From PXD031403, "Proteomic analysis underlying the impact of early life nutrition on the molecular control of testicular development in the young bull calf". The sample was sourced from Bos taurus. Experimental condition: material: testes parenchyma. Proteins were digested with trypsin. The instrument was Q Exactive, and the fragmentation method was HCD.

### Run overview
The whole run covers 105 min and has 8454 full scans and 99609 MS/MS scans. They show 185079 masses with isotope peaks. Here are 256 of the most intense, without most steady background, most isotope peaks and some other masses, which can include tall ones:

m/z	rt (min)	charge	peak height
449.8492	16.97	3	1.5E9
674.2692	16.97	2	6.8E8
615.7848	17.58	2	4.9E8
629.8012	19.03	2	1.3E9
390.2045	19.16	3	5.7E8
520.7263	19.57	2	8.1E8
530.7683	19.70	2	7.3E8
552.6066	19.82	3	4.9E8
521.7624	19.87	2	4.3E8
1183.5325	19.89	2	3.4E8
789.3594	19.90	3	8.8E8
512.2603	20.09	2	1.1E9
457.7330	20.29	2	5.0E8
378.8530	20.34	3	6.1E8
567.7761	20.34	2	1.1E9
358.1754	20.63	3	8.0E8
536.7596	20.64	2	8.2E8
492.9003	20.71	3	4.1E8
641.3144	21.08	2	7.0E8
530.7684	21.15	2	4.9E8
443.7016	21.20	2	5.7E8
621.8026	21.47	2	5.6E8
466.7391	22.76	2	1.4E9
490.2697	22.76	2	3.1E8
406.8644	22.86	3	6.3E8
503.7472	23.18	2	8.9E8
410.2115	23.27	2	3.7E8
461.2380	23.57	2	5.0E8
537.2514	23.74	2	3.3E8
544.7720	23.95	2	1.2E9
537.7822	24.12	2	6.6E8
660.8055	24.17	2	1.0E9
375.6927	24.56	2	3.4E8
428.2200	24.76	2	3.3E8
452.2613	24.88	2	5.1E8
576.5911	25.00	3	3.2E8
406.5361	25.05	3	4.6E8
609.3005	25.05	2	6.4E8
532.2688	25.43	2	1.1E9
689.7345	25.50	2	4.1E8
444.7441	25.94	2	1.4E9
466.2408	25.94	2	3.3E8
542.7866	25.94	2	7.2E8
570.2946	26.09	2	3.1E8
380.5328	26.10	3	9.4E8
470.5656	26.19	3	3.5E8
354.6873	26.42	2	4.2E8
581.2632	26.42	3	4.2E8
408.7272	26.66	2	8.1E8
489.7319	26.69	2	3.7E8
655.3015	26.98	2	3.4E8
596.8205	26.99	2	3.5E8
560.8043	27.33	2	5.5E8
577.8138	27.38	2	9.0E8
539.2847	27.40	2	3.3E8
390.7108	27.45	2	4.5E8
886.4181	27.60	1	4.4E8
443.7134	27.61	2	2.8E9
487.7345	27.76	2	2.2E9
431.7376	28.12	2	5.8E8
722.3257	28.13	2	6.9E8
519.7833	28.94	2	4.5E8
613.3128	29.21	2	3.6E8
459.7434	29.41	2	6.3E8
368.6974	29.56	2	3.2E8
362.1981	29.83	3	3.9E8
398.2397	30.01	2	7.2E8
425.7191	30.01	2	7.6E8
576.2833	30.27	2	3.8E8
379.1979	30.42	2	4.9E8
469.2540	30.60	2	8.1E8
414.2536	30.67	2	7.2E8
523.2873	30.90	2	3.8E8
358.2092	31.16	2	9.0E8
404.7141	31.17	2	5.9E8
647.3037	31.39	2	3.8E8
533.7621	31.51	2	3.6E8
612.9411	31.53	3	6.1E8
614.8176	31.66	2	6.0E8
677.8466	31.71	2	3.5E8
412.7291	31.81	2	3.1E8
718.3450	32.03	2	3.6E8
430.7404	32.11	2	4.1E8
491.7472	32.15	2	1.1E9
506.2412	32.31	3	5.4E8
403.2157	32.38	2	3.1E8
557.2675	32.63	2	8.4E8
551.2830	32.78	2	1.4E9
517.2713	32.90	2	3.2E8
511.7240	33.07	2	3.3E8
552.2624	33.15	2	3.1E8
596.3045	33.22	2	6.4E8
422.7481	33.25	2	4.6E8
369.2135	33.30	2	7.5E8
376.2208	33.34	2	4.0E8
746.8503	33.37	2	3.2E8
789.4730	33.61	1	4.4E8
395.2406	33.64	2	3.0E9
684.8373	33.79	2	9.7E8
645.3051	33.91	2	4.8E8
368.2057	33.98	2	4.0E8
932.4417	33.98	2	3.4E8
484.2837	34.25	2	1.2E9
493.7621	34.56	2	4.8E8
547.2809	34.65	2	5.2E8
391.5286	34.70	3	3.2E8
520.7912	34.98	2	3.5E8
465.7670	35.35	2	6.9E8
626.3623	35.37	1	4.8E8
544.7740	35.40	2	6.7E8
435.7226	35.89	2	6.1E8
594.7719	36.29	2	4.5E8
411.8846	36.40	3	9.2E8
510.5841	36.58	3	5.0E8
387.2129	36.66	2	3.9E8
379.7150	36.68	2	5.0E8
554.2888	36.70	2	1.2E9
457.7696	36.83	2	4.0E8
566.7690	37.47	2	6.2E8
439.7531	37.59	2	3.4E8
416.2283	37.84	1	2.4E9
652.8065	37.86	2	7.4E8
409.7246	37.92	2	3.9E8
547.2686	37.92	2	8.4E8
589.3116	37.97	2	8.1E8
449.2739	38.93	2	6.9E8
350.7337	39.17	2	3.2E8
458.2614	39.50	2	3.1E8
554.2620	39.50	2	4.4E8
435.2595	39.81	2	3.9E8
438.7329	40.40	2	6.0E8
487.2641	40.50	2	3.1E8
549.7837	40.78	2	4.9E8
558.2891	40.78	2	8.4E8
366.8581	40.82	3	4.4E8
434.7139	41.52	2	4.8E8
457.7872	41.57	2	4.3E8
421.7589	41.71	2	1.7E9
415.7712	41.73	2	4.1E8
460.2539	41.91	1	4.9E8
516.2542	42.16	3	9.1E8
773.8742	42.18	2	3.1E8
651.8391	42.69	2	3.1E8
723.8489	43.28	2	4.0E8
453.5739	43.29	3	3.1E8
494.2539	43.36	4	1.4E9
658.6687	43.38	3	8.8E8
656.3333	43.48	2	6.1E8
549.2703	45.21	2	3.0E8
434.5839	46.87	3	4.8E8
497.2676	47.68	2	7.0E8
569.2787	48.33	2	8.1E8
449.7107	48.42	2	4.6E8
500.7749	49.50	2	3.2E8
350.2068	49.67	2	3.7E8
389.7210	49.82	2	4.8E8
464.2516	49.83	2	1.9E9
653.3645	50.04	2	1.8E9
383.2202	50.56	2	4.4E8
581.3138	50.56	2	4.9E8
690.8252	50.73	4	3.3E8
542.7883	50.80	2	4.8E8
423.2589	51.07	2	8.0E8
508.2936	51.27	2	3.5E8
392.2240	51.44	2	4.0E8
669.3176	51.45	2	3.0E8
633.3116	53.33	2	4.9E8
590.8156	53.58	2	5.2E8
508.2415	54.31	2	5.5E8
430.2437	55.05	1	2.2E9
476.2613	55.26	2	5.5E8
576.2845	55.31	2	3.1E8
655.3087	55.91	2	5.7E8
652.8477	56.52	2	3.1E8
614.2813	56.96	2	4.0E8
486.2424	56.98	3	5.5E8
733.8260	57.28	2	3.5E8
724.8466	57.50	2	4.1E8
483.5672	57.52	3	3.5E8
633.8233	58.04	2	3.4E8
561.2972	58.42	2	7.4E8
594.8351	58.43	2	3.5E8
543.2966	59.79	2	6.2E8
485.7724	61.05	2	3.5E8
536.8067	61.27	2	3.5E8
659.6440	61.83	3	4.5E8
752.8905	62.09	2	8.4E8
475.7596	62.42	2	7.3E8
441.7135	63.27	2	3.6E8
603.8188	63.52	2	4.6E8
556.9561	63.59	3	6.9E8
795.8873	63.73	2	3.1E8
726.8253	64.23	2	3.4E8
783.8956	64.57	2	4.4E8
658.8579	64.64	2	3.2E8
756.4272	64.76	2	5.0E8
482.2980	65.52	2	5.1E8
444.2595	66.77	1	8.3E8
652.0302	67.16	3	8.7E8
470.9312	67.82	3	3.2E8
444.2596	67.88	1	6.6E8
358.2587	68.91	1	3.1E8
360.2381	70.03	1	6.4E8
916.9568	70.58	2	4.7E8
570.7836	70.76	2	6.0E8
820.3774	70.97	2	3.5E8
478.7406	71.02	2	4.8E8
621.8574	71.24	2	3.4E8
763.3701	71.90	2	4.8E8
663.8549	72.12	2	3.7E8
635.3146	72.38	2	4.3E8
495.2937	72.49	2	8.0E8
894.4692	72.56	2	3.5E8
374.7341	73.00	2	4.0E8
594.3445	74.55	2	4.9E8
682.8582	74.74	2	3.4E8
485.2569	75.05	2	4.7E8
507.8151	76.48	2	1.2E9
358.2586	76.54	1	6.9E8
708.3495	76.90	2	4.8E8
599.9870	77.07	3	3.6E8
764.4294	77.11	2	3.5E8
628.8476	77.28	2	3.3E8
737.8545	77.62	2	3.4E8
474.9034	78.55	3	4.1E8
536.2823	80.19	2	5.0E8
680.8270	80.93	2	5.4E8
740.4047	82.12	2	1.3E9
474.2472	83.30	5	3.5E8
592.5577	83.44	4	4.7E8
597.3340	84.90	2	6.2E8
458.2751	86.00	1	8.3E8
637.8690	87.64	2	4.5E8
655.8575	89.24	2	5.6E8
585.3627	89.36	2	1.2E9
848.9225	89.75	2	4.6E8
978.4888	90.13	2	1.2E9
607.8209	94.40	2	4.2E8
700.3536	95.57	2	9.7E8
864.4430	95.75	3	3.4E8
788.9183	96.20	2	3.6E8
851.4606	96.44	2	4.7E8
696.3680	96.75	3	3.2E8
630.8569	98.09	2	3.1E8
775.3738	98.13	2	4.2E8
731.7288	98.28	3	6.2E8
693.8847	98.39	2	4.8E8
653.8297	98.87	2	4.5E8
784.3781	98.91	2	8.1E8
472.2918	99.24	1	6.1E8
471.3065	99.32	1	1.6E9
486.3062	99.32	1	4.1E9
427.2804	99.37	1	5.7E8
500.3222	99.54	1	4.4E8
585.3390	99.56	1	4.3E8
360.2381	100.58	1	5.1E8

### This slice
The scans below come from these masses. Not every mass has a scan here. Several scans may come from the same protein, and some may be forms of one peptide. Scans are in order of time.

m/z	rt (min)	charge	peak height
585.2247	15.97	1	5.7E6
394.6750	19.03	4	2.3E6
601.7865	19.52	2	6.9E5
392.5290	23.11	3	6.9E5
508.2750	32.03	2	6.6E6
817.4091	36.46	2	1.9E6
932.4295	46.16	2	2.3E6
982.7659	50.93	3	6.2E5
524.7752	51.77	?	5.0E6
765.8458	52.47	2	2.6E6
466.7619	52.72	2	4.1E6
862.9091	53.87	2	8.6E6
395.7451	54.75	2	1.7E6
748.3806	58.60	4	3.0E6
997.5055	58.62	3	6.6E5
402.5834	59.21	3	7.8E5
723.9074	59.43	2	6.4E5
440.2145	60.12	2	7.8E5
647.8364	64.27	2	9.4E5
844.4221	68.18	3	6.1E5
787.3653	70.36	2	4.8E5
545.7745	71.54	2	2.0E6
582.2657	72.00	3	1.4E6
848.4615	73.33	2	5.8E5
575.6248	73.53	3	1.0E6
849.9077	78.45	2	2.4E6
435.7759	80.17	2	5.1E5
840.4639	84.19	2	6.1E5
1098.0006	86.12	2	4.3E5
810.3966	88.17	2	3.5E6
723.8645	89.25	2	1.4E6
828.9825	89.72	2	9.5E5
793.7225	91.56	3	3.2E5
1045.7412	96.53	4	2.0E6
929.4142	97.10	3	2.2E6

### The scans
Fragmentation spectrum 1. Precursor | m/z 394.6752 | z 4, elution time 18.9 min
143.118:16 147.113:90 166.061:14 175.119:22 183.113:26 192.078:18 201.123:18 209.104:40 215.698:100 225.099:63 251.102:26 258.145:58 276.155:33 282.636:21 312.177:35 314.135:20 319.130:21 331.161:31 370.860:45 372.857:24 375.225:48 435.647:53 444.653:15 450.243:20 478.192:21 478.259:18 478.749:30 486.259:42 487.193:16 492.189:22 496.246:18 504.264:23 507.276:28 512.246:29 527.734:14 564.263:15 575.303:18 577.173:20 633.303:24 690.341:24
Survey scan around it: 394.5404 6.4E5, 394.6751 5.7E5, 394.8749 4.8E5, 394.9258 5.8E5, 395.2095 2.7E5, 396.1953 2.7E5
Fragment annotation:
y1	147.113
y3	375.225
y4	504.264
y4-H2O	486.259
y6-NH3++	331.161
First choice: AESGGTEEHSSEEVK [0.55]

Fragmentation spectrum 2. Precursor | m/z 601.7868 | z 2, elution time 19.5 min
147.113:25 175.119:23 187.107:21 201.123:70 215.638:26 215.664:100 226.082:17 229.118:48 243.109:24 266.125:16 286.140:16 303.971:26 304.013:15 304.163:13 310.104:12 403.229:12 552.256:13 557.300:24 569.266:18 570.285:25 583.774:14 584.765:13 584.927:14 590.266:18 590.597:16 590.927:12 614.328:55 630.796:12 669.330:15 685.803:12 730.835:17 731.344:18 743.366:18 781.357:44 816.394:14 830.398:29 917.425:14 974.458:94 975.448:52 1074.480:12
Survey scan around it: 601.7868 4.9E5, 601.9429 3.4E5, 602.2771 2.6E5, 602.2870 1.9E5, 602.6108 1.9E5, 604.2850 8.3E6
Fragment annotation:
y1	175.119
y2	304.163
y3	403.229
y5	557.300
y6	614.328
y7	743.366
y8	830.398
y9	917.425
y10	974.458
y11++	552.256
b2	229.118
b3	286.140
a2	201.123
First choice: VEGSSEGPGVER [0.99]

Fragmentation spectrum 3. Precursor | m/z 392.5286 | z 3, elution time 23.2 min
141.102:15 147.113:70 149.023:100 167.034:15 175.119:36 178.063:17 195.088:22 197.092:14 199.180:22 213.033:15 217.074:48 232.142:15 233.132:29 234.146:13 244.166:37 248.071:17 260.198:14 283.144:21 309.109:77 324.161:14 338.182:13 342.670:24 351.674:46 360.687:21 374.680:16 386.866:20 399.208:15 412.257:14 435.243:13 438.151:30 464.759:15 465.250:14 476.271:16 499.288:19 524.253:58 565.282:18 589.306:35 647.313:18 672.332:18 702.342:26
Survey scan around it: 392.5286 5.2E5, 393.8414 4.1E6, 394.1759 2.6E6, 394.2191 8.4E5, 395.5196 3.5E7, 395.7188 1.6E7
Fragment annotation:
y1	147.113
y5	565.282
y5++	283.144
y6	702.342
y6++	351.674
y8++	464.759
b2	248.071
y6-H2O++	342.670
y7-H2O++	399.208
First choice: SC(cam)LIHTTSEK [0.90]

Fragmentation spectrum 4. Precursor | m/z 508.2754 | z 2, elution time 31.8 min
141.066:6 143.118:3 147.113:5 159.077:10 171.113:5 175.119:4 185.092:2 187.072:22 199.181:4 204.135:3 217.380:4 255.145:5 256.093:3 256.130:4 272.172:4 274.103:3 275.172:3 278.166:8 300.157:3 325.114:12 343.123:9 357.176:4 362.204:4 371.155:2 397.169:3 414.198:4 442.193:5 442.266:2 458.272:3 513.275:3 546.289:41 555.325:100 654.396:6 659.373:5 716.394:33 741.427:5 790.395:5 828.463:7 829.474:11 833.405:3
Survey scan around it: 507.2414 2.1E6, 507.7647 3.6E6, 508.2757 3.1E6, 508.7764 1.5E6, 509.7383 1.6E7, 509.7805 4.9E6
Fragment annotation: -
First choice: unassigned
Part of the spectrum fits: ADSSVPSVPR, charge 2, m/z 507.76; its peaks: y1 175.119, b2 187.072, y2 272.172, b3 274.103, y4 458.272, y5 555.325, y6 654.396, y7 741.427, y8 828.463

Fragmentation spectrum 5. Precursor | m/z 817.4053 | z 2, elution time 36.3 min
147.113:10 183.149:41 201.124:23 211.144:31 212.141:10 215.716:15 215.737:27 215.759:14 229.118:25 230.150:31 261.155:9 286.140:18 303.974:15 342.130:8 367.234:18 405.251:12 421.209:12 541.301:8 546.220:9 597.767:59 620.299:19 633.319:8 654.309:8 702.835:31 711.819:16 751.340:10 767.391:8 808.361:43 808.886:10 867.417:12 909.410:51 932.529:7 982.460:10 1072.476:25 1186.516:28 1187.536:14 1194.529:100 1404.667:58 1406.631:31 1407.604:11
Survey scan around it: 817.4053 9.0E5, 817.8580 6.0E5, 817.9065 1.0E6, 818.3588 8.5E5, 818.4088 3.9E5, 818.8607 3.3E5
Fragment annotation:
y1	147.113
y6	633.319
y8	867.417
y11	1194.529
y11++	597.767
y12++	654.309
y13	1404.667
y13++	702.835
b2	230.150
b7	767.391
b2-H2O	212.141
prec-NH3++	808.886
First choice: TKPLPDDSFGATEQK [0.99]
Probable second peptide in the scan: VEGYNYTGMGNSTNK, charge 2, m/z 817.86; its peaks: b2 229.118, y2 261.155, b3 286.140, y6 620.299, y7 751.340, y8 808.361, y9 909.410, y10 1072.476, y11 1186.516

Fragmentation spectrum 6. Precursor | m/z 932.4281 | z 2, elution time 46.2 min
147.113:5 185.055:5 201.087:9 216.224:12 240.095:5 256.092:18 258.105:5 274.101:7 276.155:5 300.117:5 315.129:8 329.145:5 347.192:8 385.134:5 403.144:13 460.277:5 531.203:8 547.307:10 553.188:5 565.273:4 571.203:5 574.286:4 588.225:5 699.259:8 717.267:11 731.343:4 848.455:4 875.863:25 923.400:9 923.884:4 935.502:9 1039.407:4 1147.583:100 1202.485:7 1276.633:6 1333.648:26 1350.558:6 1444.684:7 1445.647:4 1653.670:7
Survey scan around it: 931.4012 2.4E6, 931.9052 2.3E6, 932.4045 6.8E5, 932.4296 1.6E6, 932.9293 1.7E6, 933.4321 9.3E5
Fragment annotation:
y1	147.113
y2	276.155
y3	347.192
y4	460.277
y5	547.307
y9	935.502
y11	1147.583
y12	1276.633
y13	1333.648
b3	274.101
b4	403.144
b5	531.203
b6	588.225
b7	717.267
y14-NH3	1444.684
b2-H2O	185.055
b3-H2O	256.092
b4-H2O	385.134
b6-NH3	571.203
b7-H2O	699.259
int AE	201.087
int EQ-H2O	240.095
int EQ	258.105
int PDS	300.117
int EQG	315.129
int AEQ	329.145
First choice: DSAEQGEPDSSTLSLAEK [0.99]

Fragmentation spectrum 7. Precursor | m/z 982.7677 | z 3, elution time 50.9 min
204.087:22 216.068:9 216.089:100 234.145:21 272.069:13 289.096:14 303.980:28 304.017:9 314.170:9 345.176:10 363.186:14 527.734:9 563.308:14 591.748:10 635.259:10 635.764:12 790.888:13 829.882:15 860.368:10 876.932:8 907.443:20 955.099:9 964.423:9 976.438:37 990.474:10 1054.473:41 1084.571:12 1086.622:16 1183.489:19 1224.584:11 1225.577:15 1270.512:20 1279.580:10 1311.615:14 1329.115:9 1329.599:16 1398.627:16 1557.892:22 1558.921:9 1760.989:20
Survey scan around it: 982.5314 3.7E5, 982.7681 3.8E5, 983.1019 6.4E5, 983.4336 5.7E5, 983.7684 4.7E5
Fragment annotation:
y2	234.145
y3	363.186
y5	563.308
y8	907.443
y9	1054.473
y9++	527.734
y11	1224.584
y12	1311.615
y13	1398.627
y15++	829.882
y25++	1329.115
b2	289.096
y3-H2O	345.176
y9-CH4SO	990.474
b2-NH3	272.069
b11-NH3	1183.489
b11-H2O++	591.748
b12-NH3	1270.512
b12-H2O++	635.259
b12-NH3++	635.764
prec-H2O+++	976.438
y11 isotope	1225.577
First choice: QC(cam)TETSGIHADSPYSSGIM(ox)DTQSLESK as its M+1 isotope [0.90]

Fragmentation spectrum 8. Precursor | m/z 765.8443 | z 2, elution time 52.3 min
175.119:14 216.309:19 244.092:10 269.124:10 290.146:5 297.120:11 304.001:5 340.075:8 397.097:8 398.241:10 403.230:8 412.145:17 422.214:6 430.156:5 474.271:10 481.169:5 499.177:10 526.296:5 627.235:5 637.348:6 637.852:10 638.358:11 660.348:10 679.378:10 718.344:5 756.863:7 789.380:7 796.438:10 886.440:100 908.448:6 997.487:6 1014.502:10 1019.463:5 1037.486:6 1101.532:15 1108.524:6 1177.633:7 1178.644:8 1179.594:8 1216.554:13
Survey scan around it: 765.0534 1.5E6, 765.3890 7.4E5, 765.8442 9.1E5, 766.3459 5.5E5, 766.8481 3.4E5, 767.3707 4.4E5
Fragment annotation:
y1	175.119
y2	290.146
y3	403.230
y4	474.271
y5	660.348
y6	789.380
y7	886.440
y8	1014.502
y9	1101.532
y10	1216.554
b3	244.092
b5	430.156
b4-H2O	297.120
b5-H2O	412.145
b6-H2O	499.177
b7-H2O	627.235
First choice: EGGADSQPEWALDR [0.99]

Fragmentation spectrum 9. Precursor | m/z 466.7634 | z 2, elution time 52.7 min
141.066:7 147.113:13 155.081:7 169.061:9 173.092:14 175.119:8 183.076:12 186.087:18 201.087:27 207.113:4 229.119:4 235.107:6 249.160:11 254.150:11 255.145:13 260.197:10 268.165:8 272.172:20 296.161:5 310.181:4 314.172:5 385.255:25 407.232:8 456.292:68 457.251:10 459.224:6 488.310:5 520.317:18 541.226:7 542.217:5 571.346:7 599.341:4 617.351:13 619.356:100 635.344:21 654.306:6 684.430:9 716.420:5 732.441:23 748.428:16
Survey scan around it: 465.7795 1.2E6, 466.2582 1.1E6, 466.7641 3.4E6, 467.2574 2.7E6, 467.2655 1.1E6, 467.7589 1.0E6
Fragment annotation:
y1	175.119
y2	272.172
y3	385.255
y4	456.292
y5	619.356
y5++	310.181
y6	732.441
b2	201.087
b3	314.172
y2-NH3	255.145
b2-H2O	183.076
b3-H2O	296.161
b4-H2O	459.224
a2	173.092
int YA-CO	207.113
int YA	235.107
First choice: EAIYALPR [0.99]
Probable second peptide in the scan: ANLDIM(ox)IK, charge 2, m/z 467.26; its peaks: y1 147.113, b2 186.087, y2 260.197, y3 407.232, y4 520.317, y5 635.344, y6 748.428

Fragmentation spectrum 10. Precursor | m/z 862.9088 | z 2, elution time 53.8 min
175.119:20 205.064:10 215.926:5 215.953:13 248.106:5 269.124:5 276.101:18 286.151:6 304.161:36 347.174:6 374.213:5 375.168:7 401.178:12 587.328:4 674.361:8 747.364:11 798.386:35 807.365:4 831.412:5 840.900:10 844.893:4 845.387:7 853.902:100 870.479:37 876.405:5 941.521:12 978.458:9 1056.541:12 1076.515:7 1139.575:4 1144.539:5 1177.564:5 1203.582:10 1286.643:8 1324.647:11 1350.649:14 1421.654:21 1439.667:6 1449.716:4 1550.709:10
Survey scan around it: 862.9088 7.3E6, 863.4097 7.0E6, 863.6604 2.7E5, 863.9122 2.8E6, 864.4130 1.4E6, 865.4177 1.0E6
Fragment annotation: -
First choice: no confident match

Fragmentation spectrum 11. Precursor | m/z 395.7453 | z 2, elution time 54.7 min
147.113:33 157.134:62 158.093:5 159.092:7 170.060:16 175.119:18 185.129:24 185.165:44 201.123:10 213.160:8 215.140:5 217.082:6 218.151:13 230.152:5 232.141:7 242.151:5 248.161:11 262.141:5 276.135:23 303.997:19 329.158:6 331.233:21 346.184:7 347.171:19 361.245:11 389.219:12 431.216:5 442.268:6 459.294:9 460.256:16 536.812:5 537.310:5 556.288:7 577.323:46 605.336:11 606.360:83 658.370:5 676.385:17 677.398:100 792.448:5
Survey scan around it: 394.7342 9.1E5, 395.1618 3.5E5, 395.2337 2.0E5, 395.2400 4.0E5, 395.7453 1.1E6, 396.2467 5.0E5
Fragment annotation:
y1	147.113
y2	218.151
y3	331.233
y4	459.294
y4++	230.152
y5	606.360
y6	677.398
b2	185.129
b4	460.256
y2-NH3	201.123
y4-NH3	442.268
a2	157.134
int QL	242.151
int FQ	276.135
int AFQ	347.171
int FQL	389.219
First choice: IAFQLAK [0.99]

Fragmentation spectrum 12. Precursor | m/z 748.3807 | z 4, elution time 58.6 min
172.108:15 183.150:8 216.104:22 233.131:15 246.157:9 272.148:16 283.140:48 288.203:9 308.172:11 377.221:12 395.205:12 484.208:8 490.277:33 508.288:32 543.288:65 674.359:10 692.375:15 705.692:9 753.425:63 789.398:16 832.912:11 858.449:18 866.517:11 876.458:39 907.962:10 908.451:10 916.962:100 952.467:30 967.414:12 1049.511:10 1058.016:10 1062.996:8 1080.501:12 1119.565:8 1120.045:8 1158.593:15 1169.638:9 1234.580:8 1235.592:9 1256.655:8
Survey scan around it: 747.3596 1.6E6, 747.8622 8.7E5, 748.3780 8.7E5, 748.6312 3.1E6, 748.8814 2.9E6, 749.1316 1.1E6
Fragment annotation:
y2	246.157
y5	543.288
y5++	272.148
y7	753.425
y7++	377.221
y8	866.517
y12	1256.655
y15++	789.398
y16++	832.912
y18++	916.962
y21++	1058.016
y21+++	705.692
b3	308.172
b4	395.205
b5	508.288
b7	692.375
b9	876.458
b12	1158.593
b22++	1062.996
y18-H2O++	907.962
y18-NH3++	908.451
y21-NH3++	1049.511
b5-H2O	490.277
b7-H2O	674.359
b9-H2O	858.449
int PGQ	283.140
First choice: AVHSLPSPSPGQPASPSHSTSDLPLPAEAR [0.90]

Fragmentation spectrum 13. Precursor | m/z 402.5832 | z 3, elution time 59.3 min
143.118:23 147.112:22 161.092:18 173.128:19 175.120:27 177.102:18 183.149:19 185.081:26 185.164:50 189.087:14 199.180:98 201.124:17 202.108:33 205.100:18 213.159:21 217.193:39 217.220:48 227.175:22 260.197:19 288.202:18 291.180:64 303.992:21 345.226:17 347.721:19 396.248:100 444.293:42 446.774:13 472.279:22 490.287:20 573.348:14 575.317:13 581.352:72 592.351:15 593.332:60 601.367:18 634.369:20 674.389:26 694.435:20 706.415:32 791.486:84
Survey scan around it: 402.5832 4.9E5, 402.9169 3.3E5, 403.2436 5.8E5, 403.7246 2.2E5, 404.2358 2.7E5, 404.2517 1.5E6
Fragment annotation:
y1	175.120
y3	345.226
y4	444.293
y5	581.352
y5++	291.180
y6	694.435
y6++	347.721
y7	791.486
y7++	396.248
y8++	446.774
y9++	490.287
b2	227.175
a2	199.180
int ST-CO	161.092
int LS-CO	173.128
int ST	189.087
int LS	201.124
First choice: LLSTPLHVAVR [0.99]

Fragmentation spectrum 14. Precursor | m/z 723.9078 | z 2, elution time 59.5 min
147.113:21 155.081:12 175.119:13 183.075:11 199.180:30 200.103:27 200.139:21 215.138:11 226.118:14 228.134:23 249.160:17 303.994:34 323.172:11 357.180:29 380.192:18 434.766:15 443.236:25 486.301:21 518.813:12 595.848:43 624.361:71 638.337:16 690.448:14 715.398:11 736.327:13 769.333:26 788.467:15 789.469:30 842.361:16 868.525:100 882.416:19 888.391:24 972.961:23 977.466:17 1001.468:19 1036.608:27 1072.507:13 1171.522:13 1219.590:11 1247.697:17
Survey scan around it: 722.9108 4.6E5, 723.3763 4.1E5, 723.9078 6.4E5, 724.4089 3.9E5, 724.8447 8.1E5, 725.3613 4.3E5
Fragment annotation:
y1	175.119
y4	486.301
y8	868.525
y8++	434.766
y10	1036.608
y10++	518.813
y12++	595.848
y13	1247.697
y13++	624.361
b2	200.103
b2-NH3	183.075
prec-NH3++	715.398
int GP	155.081
int TL	215.138
int GPA	226.118
int PGPA	323.172
First choice: AQGPGPAPTLAPLTR [0.90]

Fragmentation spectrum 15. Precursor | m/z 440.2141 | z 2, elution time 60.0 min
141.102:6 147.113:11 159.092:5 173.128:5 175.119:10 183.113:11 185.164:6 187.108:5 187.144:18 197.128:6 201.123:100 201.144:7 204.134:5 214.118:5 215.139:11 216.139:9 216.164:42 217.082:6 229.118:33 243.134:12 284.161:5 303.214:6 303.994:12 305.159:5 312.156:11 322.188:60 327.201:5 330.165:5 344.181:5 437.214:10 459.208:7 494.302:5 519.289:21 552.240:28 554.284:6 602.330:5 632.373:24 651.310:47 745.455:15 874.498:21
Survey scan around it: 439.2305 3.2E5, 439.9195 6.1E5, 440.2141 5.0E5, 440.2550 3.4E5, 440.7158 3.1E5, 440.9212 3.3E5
Fragment annotation:
y1	175.119
y2	322.188
y3	437.214
y4	552.240
y5	651.310
b2	229.118
y2-NH3	305.159
a2	201.123
First choice: DLVDDFR [0.99]

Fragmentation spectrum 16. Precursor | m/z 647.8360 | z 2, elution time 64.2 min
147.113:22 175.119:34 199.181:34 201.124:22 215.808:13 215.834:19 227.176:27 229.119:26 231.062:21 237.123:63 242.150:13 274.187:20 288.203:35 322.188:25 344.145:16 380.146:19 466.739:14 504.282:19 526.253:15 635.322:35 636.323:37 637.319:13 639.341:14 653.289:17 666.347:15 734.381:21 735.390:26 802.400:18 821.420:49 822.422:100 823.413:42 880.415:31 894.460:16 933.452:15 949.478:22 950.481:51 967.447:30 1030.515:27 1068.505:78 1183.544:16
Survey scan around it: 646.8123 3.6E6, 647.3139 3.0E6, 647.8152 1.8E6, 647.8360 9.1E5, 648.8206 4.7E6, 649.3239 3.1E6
Fragment annotation:
y1	175.119
y2	322.188
y5	653.289
y8	880.415
y9	967.447
y10	1068.505
b2	227.176
a2	199.181
First choice: LLTSGGLSEDFR [0.99]
Probable second peptide in the scan: DDIQSVMTEVR, charge 2, m/z 646.81; its peaks: b2 231.062, y2 274.187, b3 344.145, y4 504.282, y5 635.322, y7 821.420, y8 949.478

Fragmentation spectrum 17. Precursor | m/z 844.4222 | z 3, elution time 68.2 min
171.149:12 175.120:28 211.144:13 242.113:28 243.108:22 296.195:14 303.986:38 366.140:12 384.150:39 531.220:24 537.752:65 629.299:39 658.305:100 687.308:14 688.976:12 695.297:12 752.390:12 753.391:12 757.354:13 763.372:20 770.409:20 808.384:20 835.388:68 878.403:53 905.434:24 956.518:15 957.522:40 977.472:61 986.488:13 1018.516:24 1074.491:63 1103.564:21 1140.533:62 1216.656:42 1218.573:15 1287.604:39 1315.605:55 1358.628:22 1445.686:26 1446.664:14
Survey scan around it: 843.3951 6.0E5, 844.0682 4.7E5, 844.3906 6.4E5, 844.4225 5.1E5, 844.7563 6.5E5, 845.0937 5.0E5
Fragment annotation:
y1	175.120
y6	629.299
y7	757.354
y10	1074.491
y10++	537.752
y12	1218.573
y13	1315.605
y13++	658.305
b3	296.195
b12	1103.564
b13	1216.656
a2	171.149
int P(ox)GA	242.113
First choice: VVPLP(ox)GPP(ox)GAEGLPGSP(ox)GFQGPQGDR [0.35]

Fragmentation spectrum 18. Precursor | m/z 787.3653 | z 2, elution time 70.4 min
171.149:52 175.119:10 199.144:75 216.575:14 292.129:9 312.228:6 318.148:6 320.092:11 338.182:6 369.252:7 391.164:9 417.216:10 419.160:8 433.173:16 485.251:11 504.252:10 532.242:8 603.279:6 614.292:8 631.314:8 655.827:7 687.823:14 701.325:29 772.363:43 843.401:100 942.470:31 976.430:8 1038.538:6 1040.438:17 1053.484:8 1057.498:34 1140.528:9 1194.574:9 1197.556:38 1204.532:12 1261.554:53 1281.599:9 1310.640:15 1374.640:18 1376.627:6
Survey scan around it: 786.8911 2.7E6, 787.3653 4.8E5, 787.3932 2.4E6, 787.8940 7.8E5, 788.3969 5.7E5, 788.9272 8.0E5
Fragment annotation:
y11	1194.574
y12	1281.599
b2	292.129
First choice: YQSPC(cam)AMFAAGEIK as its M+1 isotope [0.35]

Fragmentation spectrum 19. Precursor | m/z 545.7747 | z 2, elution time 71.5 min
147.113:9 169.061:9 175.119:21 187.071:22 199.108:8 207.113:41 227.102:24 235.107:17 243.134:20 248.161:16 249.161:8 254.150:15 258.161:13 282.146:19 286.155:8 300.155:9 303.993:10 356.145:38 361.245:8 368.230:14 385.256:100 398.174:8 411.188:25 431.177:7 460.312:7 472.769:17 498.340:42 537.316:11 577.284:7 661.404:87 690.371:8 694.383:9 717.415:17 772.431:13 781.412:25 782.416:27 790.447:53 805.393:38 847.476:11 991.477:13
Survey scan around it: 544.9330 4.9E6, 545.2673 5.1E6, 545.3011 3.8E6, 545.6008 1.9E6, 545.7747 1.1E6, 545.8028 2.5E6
Fragment annotation:
y1	147.113
y5	577.284
y6	690.371
y7	805.393
y8	991.477
b2	286.155
a2	258.161
First choice: VWDLSDIDK [0.90]
Probable second peptide in the scan: SFYPEEVSSM(ox)VLTK, charge 3, m/z 544.93; its peaks: b2 235.107, y2 248.161, y3 361.245, b3 398.174, y4 460.312, y6 694.383, y7 781.412

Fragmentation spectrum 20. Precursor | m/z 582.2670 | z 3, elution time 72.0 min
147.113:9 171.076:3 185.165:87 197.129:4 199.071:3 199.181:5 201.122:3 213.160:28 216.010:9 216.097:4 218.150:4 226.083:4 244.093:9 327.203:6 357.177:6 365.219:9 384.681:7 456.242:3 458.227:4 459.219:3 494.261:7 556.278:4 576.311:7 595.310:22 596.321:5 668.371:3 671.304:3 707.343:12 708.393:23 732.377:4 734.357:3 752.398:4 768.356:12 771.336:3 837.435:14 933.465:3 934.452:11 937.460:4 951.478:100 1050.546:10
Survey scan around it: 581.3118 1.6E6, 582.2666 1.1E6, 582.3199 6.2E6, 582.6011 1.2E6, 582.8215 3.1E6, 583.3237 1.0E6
Fragment annotation:
y1	147.113
y4	556.278
y5	671.304
y6	768.356
y6++	384.681
y12++	707.343
b2-H2O	199.071
b7-H2O	771.336
First choice: ESDPFRGSTPDDFFK [0.90]

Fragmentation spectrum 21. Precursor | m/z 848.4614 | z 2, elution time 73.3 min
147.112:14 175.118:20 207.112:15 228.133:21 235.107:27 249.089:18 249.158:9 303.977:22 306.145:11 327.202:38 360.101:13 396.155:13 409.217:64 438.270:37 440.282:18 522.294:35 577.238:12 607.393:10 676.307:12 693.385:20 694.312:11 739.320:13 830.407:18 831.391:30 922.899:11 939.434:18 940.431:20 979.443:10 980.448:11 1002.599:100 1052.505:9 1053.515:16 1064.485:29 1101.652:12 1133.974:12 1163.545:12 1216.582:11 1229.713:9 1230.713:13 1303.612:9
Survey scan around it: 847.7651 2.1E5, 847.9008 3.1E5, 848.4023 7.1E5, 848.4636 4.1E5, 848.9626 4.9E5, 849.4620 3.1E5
Fragment annotation:
y1	147.112
y4	438.270
y7	693.385
y10	1002.599
y11	1101.652
y13	1229.713
b2	249.089
b3	396.155
b7	694.312
b6-H2O	577.238
b7-H2O	676.307
int GAV	228.133
y13 isotope	1230.713
First choice: TM(ox)FAGAVPVLPASPPPK [0.99]

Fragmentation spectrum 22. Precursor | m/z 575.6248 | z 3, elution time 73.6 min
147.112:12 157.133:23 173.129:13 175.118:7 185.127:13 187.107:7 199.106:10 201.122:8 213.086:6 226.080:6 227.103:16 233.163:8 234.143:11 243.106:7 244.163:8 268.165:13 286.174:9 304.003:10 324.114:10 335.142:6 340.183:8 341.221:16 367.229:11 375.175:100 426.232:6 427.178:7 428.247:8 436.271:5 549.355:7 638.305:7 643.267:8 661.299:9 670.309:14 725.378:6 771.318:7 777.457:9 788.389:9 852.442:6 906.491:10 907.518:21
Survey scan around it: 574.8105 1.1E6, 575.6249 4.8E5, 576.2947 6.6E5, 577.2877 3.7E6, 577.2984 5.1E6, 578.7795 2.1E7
Fragment annotation:
y1	147.112
y2	244.163
y4	428.247
y7	788.389
b5	426.232
First choice: GPTGIPGDIESC(cam)LSPPK [0.90] or ALTVPELTQQM(ox)FDSK as its M+1 isotope [0.05]
Another sequence also explains some of the peaks.

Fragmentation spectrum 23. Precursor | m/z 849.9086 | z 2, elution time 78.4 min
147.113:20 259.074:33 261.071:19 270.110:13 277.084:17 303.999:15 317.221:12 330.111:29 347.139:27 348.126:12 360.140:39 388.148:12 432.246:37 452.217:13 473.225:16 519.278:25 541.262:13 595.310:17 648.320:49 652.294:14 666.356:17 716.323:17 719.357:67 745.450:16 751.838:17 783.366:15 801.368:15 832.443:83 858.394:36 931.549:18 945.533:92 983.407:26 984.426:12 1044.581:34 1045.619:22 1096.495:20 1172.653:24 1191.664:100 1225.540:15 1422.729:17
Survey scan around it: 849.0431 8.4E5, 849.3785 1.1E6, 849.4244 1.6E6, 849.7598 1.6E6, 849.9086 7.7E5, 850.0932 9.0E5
Fragment annotation:
y1	147.113
y4	432.246
y5	519.278
y7	745.450
y9	931.549
y11	1191.664
y13	1422.729
b2	277.084
b3	348.126
b2-H2O	259.074
b3-H2O	330.111
First choice: EM(ox)AC(cam)PYSVLISGDIK [0.99]

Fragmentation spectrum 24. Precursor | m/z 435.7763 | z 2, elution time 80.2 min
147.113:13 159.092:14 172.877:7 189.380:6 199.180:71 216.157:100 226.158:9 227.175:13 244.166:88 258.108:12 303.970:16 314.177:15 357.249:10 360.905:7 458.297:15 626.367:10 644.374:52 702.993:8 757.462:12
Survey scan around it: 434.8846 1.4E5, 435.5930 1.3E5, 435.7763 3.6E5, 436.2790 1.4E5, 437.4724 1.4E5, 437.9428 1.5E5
Fragment annotation:
y1	147.113
y2	244.166
y3	357.249
y4	458.297
y5	644.374
y6	757.462
b2	227.175
y5-H2O	626.367
y5-NH3++	314.177
a2	199.180
W immonium	159.092
First choice: LLWTIPK [0.99]

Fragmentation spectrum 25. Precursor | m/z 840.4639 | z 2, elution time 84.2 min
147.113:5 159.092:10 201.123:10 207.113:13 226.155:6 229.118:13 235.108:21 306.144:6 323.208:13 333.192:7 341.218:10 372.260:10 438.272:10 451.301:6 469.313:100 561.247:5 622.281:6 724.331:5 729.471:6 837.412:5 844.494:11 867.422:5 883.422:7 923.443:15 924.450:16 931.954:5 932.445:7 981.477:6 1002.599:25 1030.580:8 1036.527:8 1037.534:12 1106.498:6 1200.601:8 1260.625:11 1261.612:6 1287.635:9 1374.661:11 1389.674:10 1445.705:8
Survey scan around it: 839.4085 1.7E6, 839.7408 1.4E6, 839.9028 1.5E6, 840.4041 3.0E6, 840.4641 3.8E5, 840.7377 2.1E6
Against scan 21, this peptide measures about 16.00 Da lighter. Recurring here: that scan's y1, y4 and y10.
Fragment annotation:
y1	147.113
y3	341.218
y4	438.272
y10	1002.599
y2-H2O	226.155
y3-H2O	323.208
b6-H2O	561.247
First choice: TMFAGAVPVLPASPPPK [0.90]
Probable second peptide in the scan: YAASSYLSLTSSDWK, charge 2, m/z 839.90; its peaks: b2 235.108, b3 306.144, y2 333.192, y5 622.281, y8 923.443, y9 1036.527

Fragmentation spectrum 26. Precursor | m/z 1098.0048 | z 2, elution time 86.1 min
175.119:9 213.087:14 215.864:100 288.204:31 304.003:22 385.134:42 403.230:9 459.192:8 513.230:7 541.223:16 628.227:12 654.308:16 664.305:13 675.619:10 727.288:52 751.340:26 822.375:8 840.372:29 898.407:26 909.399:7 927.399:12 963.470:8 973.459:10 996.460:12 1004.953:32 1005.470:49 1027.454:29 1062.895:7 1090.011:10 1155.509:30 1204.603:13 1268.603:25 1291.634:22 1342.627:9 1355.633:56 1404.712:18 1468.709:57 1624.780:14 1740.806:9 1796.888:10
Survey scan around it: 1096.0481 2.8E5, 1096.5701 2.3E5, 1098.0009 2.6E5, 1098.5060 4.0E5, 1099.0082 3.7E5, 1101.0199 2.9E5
Fragment annotation:
y1	175.119
y2	288.204
y3	403.230
y5	664.305
y6	751.340
y7	898.407
y8	1027.454
y9	1155.509
y10	1268.603
y11	1355.633
y12	1468.709
y14	1624.780
y18++	1004.953
b7	628.227
b8	727.288
b9	840.372
b10	927.399
y11-CH4SO	1291.634
y12-CH4SO	1404.712
y18-NH3++	996.460
b9-H2O	822.375
b10-H2O	909.399
int DP	213.087
int DPDG	385.134
int PDGDGV	541.223
First choice: ADPDGDGVLSLQEFSNM(ox)DLR [0.99]

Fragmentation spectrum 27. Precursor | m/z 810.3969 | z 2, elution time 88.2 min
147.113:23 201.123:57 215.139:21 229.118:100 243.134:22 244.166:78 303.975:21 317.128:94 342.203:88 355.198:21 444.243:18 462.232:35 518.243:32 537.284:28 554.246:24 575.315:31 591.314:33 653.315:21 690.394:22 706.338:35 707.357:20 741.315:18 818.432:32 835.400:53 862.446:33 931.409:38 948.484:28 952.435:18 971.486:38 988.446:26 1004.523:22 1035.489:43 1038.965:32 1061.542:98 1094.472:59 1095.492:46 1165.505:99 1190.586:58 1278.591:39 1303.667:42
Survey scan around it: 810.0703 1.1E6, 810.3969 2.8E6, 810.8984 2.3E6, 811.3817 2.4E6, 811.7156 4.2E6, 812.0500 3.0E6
Fragment annotation:
y1	147.113
y2	244.166
y4	444.243
y5	591.314
y8	1004.523
y9	1061.542
y10	1190.586
y11	1303.667
b3	317.128
y3-H2O	355.198
y12-H2O++	707.357
First choice: MGQLEGWQVFAEPK [0.99]

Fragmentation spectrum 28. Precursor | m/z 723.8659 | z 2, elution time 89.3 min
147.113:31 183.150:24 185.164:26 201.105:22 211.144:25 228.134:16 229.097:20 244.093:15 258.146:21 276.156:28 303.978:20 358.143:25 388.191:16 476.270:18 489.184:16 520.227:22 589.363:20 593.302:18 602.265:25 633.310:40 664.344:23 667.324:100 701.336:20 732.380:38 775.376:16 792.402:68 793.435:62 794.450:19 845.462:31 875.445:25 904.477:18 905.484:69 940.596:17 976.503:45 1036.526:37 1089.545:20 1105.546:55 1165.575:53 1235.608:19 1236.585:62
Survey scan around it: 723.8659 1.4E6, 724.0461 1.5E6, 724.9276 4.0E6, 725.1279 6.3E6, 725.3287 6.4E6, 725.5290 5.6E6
Fragment annotation:
y1	147.113
y2	276.156
y4	520.227
y5	633.310
y6	732.380
y7	845.462
y8	976.503
y9	1105.546
y10	1236.585
y11++	667.324
b2	211.144
b5	602.265
y2-H2O	258.146
a2	183.150
int PME	358.143
int PMEM	489.184
int PMEMLV	701.336
First choice: LPMEMLVLEDEK [0.99]
Probable second peptide in the scan: LHDINAQLVEDQGFLDTLK, charge 3, m/z 723.71; its peaks: y4 476.270, b5 593.302, b6 664.344, b7 792.402, b8 905.484, y9 1036.526, y10 1165.575

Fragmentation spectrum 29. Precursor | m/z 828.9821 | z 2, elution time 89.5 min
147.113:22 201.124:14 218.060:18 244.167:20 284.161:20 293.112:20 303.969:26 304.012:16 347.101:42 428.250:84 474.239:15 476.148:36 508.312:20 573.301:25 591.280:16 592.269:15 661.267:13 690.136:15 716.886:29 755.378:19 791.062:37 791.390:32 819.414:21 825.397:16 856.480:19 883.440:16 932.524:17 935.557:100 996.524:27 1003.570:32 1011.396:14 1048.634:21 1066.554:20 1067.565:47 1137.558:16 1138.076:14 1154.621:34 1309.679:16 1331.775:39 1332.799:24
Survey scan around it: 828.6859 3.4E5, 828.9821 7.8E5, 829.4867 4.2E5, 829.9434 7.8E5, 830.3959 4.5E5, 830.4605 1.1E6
Fragment annotation:
y1	147.113
y4	428.250
y9	935.557
y10	1048.634
y13	1331.775
int VPS	284.161
int PPSLI	508.312
First choice: EPVPSVLPPSLIPPSK [0.90]

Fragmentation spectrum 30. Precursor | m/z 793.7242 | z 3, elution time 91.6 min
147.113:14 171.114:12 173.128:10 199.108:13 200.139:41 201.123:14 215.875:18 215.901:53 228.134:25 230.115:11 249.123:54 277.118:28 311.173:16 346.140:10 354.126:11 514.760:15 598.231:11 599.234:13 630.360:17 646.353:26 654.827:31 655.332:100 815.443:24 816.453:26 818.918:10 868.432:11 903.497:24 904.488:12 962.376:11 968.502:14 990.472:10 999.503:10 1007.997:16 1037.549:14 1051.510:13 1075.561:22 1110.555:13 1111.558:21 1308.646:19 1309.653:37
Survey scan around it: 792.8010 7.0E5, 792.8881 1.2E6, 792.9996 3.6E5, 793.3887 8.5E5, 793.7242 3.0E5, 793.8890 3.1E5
Fragment annotation:
y1	147.113
y6	646.353
y8	816.453
y9	903.497
y19++	1007.997
y20++	1051.510
b2	277.118
b8	962.376
y2-H2O	200.139
y2-NH3	201.123
y19-NH3++	999.503
b3-H2O	346.140
a2	249.123
int PGC(cam)FH	599.234
First choice: EFSPGC(cam)FHTLGELSGLSLNNAK as its M+1 isotope [0.90]

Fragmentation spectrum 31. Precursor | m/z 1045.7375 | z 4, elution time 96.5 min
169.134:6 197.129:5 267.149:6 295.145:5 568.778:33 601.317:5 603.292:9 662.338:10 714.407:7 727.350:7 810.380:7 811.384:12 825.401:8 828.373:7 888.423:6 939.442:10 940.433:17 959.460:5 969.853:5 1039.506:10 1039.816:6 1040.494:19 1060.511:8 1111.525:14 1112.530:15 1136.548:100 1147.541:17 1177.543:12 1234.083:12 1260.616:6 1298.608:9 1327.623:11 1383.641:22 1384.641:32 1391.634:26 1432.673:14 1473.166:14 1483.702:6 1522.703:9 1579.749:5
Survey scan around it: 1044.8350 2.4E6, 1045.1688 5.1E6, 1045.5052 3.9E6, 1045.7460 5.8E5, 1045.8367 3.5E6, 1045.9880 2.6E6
Fragment annotation:
y7	811.384
y8	940.433
y9	1039.506
y10	1136.548
y10++	568.778
b7	727.350
b22++	1177.543
b23++	1234.083
b24++	1298.608
b26++	1391.634
b27++	1473.166
b28++	1522.703
int VP-CO	169.134
int VP	197.129
First choice: SQGHGFITPENGSEDIFVHVSDIEGEYVPVEGDEVTYK [0.90]
Probable second peptide in the scan: LTKEEILDNWNM(ox)FVGSQATNYGEDLTK, charge 3, m/z 1044.83; its peaks: b5 601.317, y6 662.338, b6 714.407, y7 825.401, y8 939.442, y9 1040.494, y10 1111.525, y13 1383.641

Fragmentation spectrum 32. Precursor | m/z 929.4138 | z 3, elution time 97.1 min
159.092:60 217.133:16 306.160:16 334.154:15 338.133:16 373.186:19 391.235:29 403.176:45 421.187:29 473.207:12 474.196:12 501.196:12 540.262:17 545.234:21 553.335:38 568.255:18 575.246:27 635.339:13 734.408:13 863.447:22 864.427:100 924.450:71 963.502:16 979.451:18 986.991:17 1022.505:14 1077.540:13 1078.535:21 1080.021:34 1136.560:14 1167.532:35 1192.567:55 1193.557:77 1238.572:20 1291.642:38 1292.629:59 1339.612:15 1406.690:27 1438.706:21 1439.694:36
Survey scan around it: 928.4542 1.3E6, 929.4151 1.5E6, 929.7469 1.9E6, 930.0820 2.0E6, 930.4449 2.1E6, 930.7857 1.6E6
Fragment annotation:
y3	391.235
y8	864.427
y9	979.451
y11	1167.532
y12	1238.572
y13	1339.612
b5	545.234
int PFQ	373.186
int PFGGD	474.196
int PFQSD	575.246
First choice: GDPFQSDPFAEQQTASTDPFGGDPFK [0.90]

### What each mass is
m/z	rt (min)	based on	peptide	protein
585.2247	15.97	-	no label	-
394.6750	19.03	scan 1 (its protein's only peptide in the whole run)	AESGGTEEHSSEEVK (uncertain)	GPR179, if the peptide is right (rests on one peptide)
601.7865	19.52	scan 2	VEGSSEGPGVER	SVIL
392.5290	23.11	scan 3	SC(cam)LIHTTSEK	SLC39A6
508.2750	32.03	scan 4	no label	-
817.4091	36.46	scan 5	TKPLPDDSFGATEQK	SVIL
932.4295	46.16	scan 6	DSAEQGEPDSSTLSLAEK	SVIL
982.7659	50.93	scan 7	QC(cam)TETSGIHADSPYSSGIM(ox)DTQSLESK as its M+1 isotope	SVIL
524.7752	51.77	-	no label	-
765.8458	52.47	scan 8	EGGADSQPEWALDR	P4HTM
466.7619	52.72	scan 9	EAIYALPR	SVIL
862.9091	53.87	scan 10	no label	-
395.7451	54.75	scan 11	IAFQLAK	SVIL
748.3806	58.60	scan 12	AVHSLPSPSPGQPASPSHSTSDLPLPAEAR	SVIL
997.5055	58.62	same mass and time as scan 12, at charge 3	AVHSLPSPSPGQPASPSHSTSDLPLPAEAR	SVIL
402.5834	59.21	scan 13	LLSTPLHVAVR	ANKRD2
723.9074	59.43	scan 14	AQGPGPAPTLAPLTR	P4HTM
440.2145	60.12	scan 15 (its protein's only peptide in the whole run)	DLVDDFR	RINT1 (rests on one peptide)
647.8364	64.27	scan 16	LLTSGGLSEDFR	EIF2B2
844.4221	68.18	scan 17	VVPLP(ox)GPP(ox)GAEGLPGSP(ox)GFQGPQGDR (only a guess)	COL4A1, if the peptide is right
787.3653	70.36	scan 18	YQSPC(cam)AMFAAGEIK as its M+1 isotope (only a guess)	SVIL, if the peptide is right
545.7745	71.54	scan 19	VWDLSDIDK	EPS15L1
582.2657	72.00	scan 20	ESDPFRGSTPDDFFK	EPS15L1
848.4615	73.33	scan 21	TM(ox)FAGAVPVLPASPPPK	EPS15L1
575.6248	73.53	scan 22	GPTGIPGDIESC(cam)LSPPK	Protein HP-25 homolog 2 (Q2KIU3)
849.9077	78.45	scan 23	EM(ox)AC(cam)PYSVLISGDIK	FAM98B
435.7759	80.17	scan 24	LLWTIPK	ARHGAP18
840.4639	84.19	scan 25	TMFAGAVPVLPASPPPK	EPS15L1
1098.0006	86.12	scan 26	ADPDGDGVLSLQEFSNM(ox)DLR	P4HTM
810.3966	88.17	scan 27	MGQLEGWQVFAEPK	NDUFA11
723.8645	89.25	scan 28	LPMEMLVLEDEK	ANKRD2
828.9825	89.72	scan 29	EPVPSVLPPSLIPPSK	EPS15L1
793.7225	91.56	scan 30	EFSPGC(cam)FHTLGELSGLSLNNAK as its M+1 isotope	tlr3
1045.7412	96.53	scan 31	SQGHGFITPENGSEDIFVHVSDIEGEYVPVEGDEVTYK	CSDC2
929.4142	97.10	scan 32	GDPFQSDPFAEQQTASTDPFGGDPFK	EPS15L1

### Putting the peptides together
- Scans 2, 5, 6, 7, 9, 11 and 12: 7 peptides of Supervillin (SVIL, O46385). These scans cover residues 75-101, 248-277, 600-611, 780-797, 875-889, 969-976 and 1598-1604 of its 2194 residues. Scan 18 may belong here too.
- Scans 8, 14 and 26: 3 peptides of Transmembrane prolyl 4-hydroxylase (P4HTM, Q1RMK7). These scans cover residues 91-105, 228-247 and 472-485 of its 494 residues.
- Scans 13 and 28: 2 peptides of Ankyrin repeat domain 2 (ANKRD2, F1MX12). These scans cover residues 39-50 and 219-229 of its 333 residues.
- Scans 19, 20, 21, 25, 29 and 32: 5 peptides of Epidermal growth factor receptor substrate 15-like 1 (EPS15L1, A0A3Q1MMI6). These scans cover residues 249-257, 280-295, 299-315 and 721-761 of its 992 residues.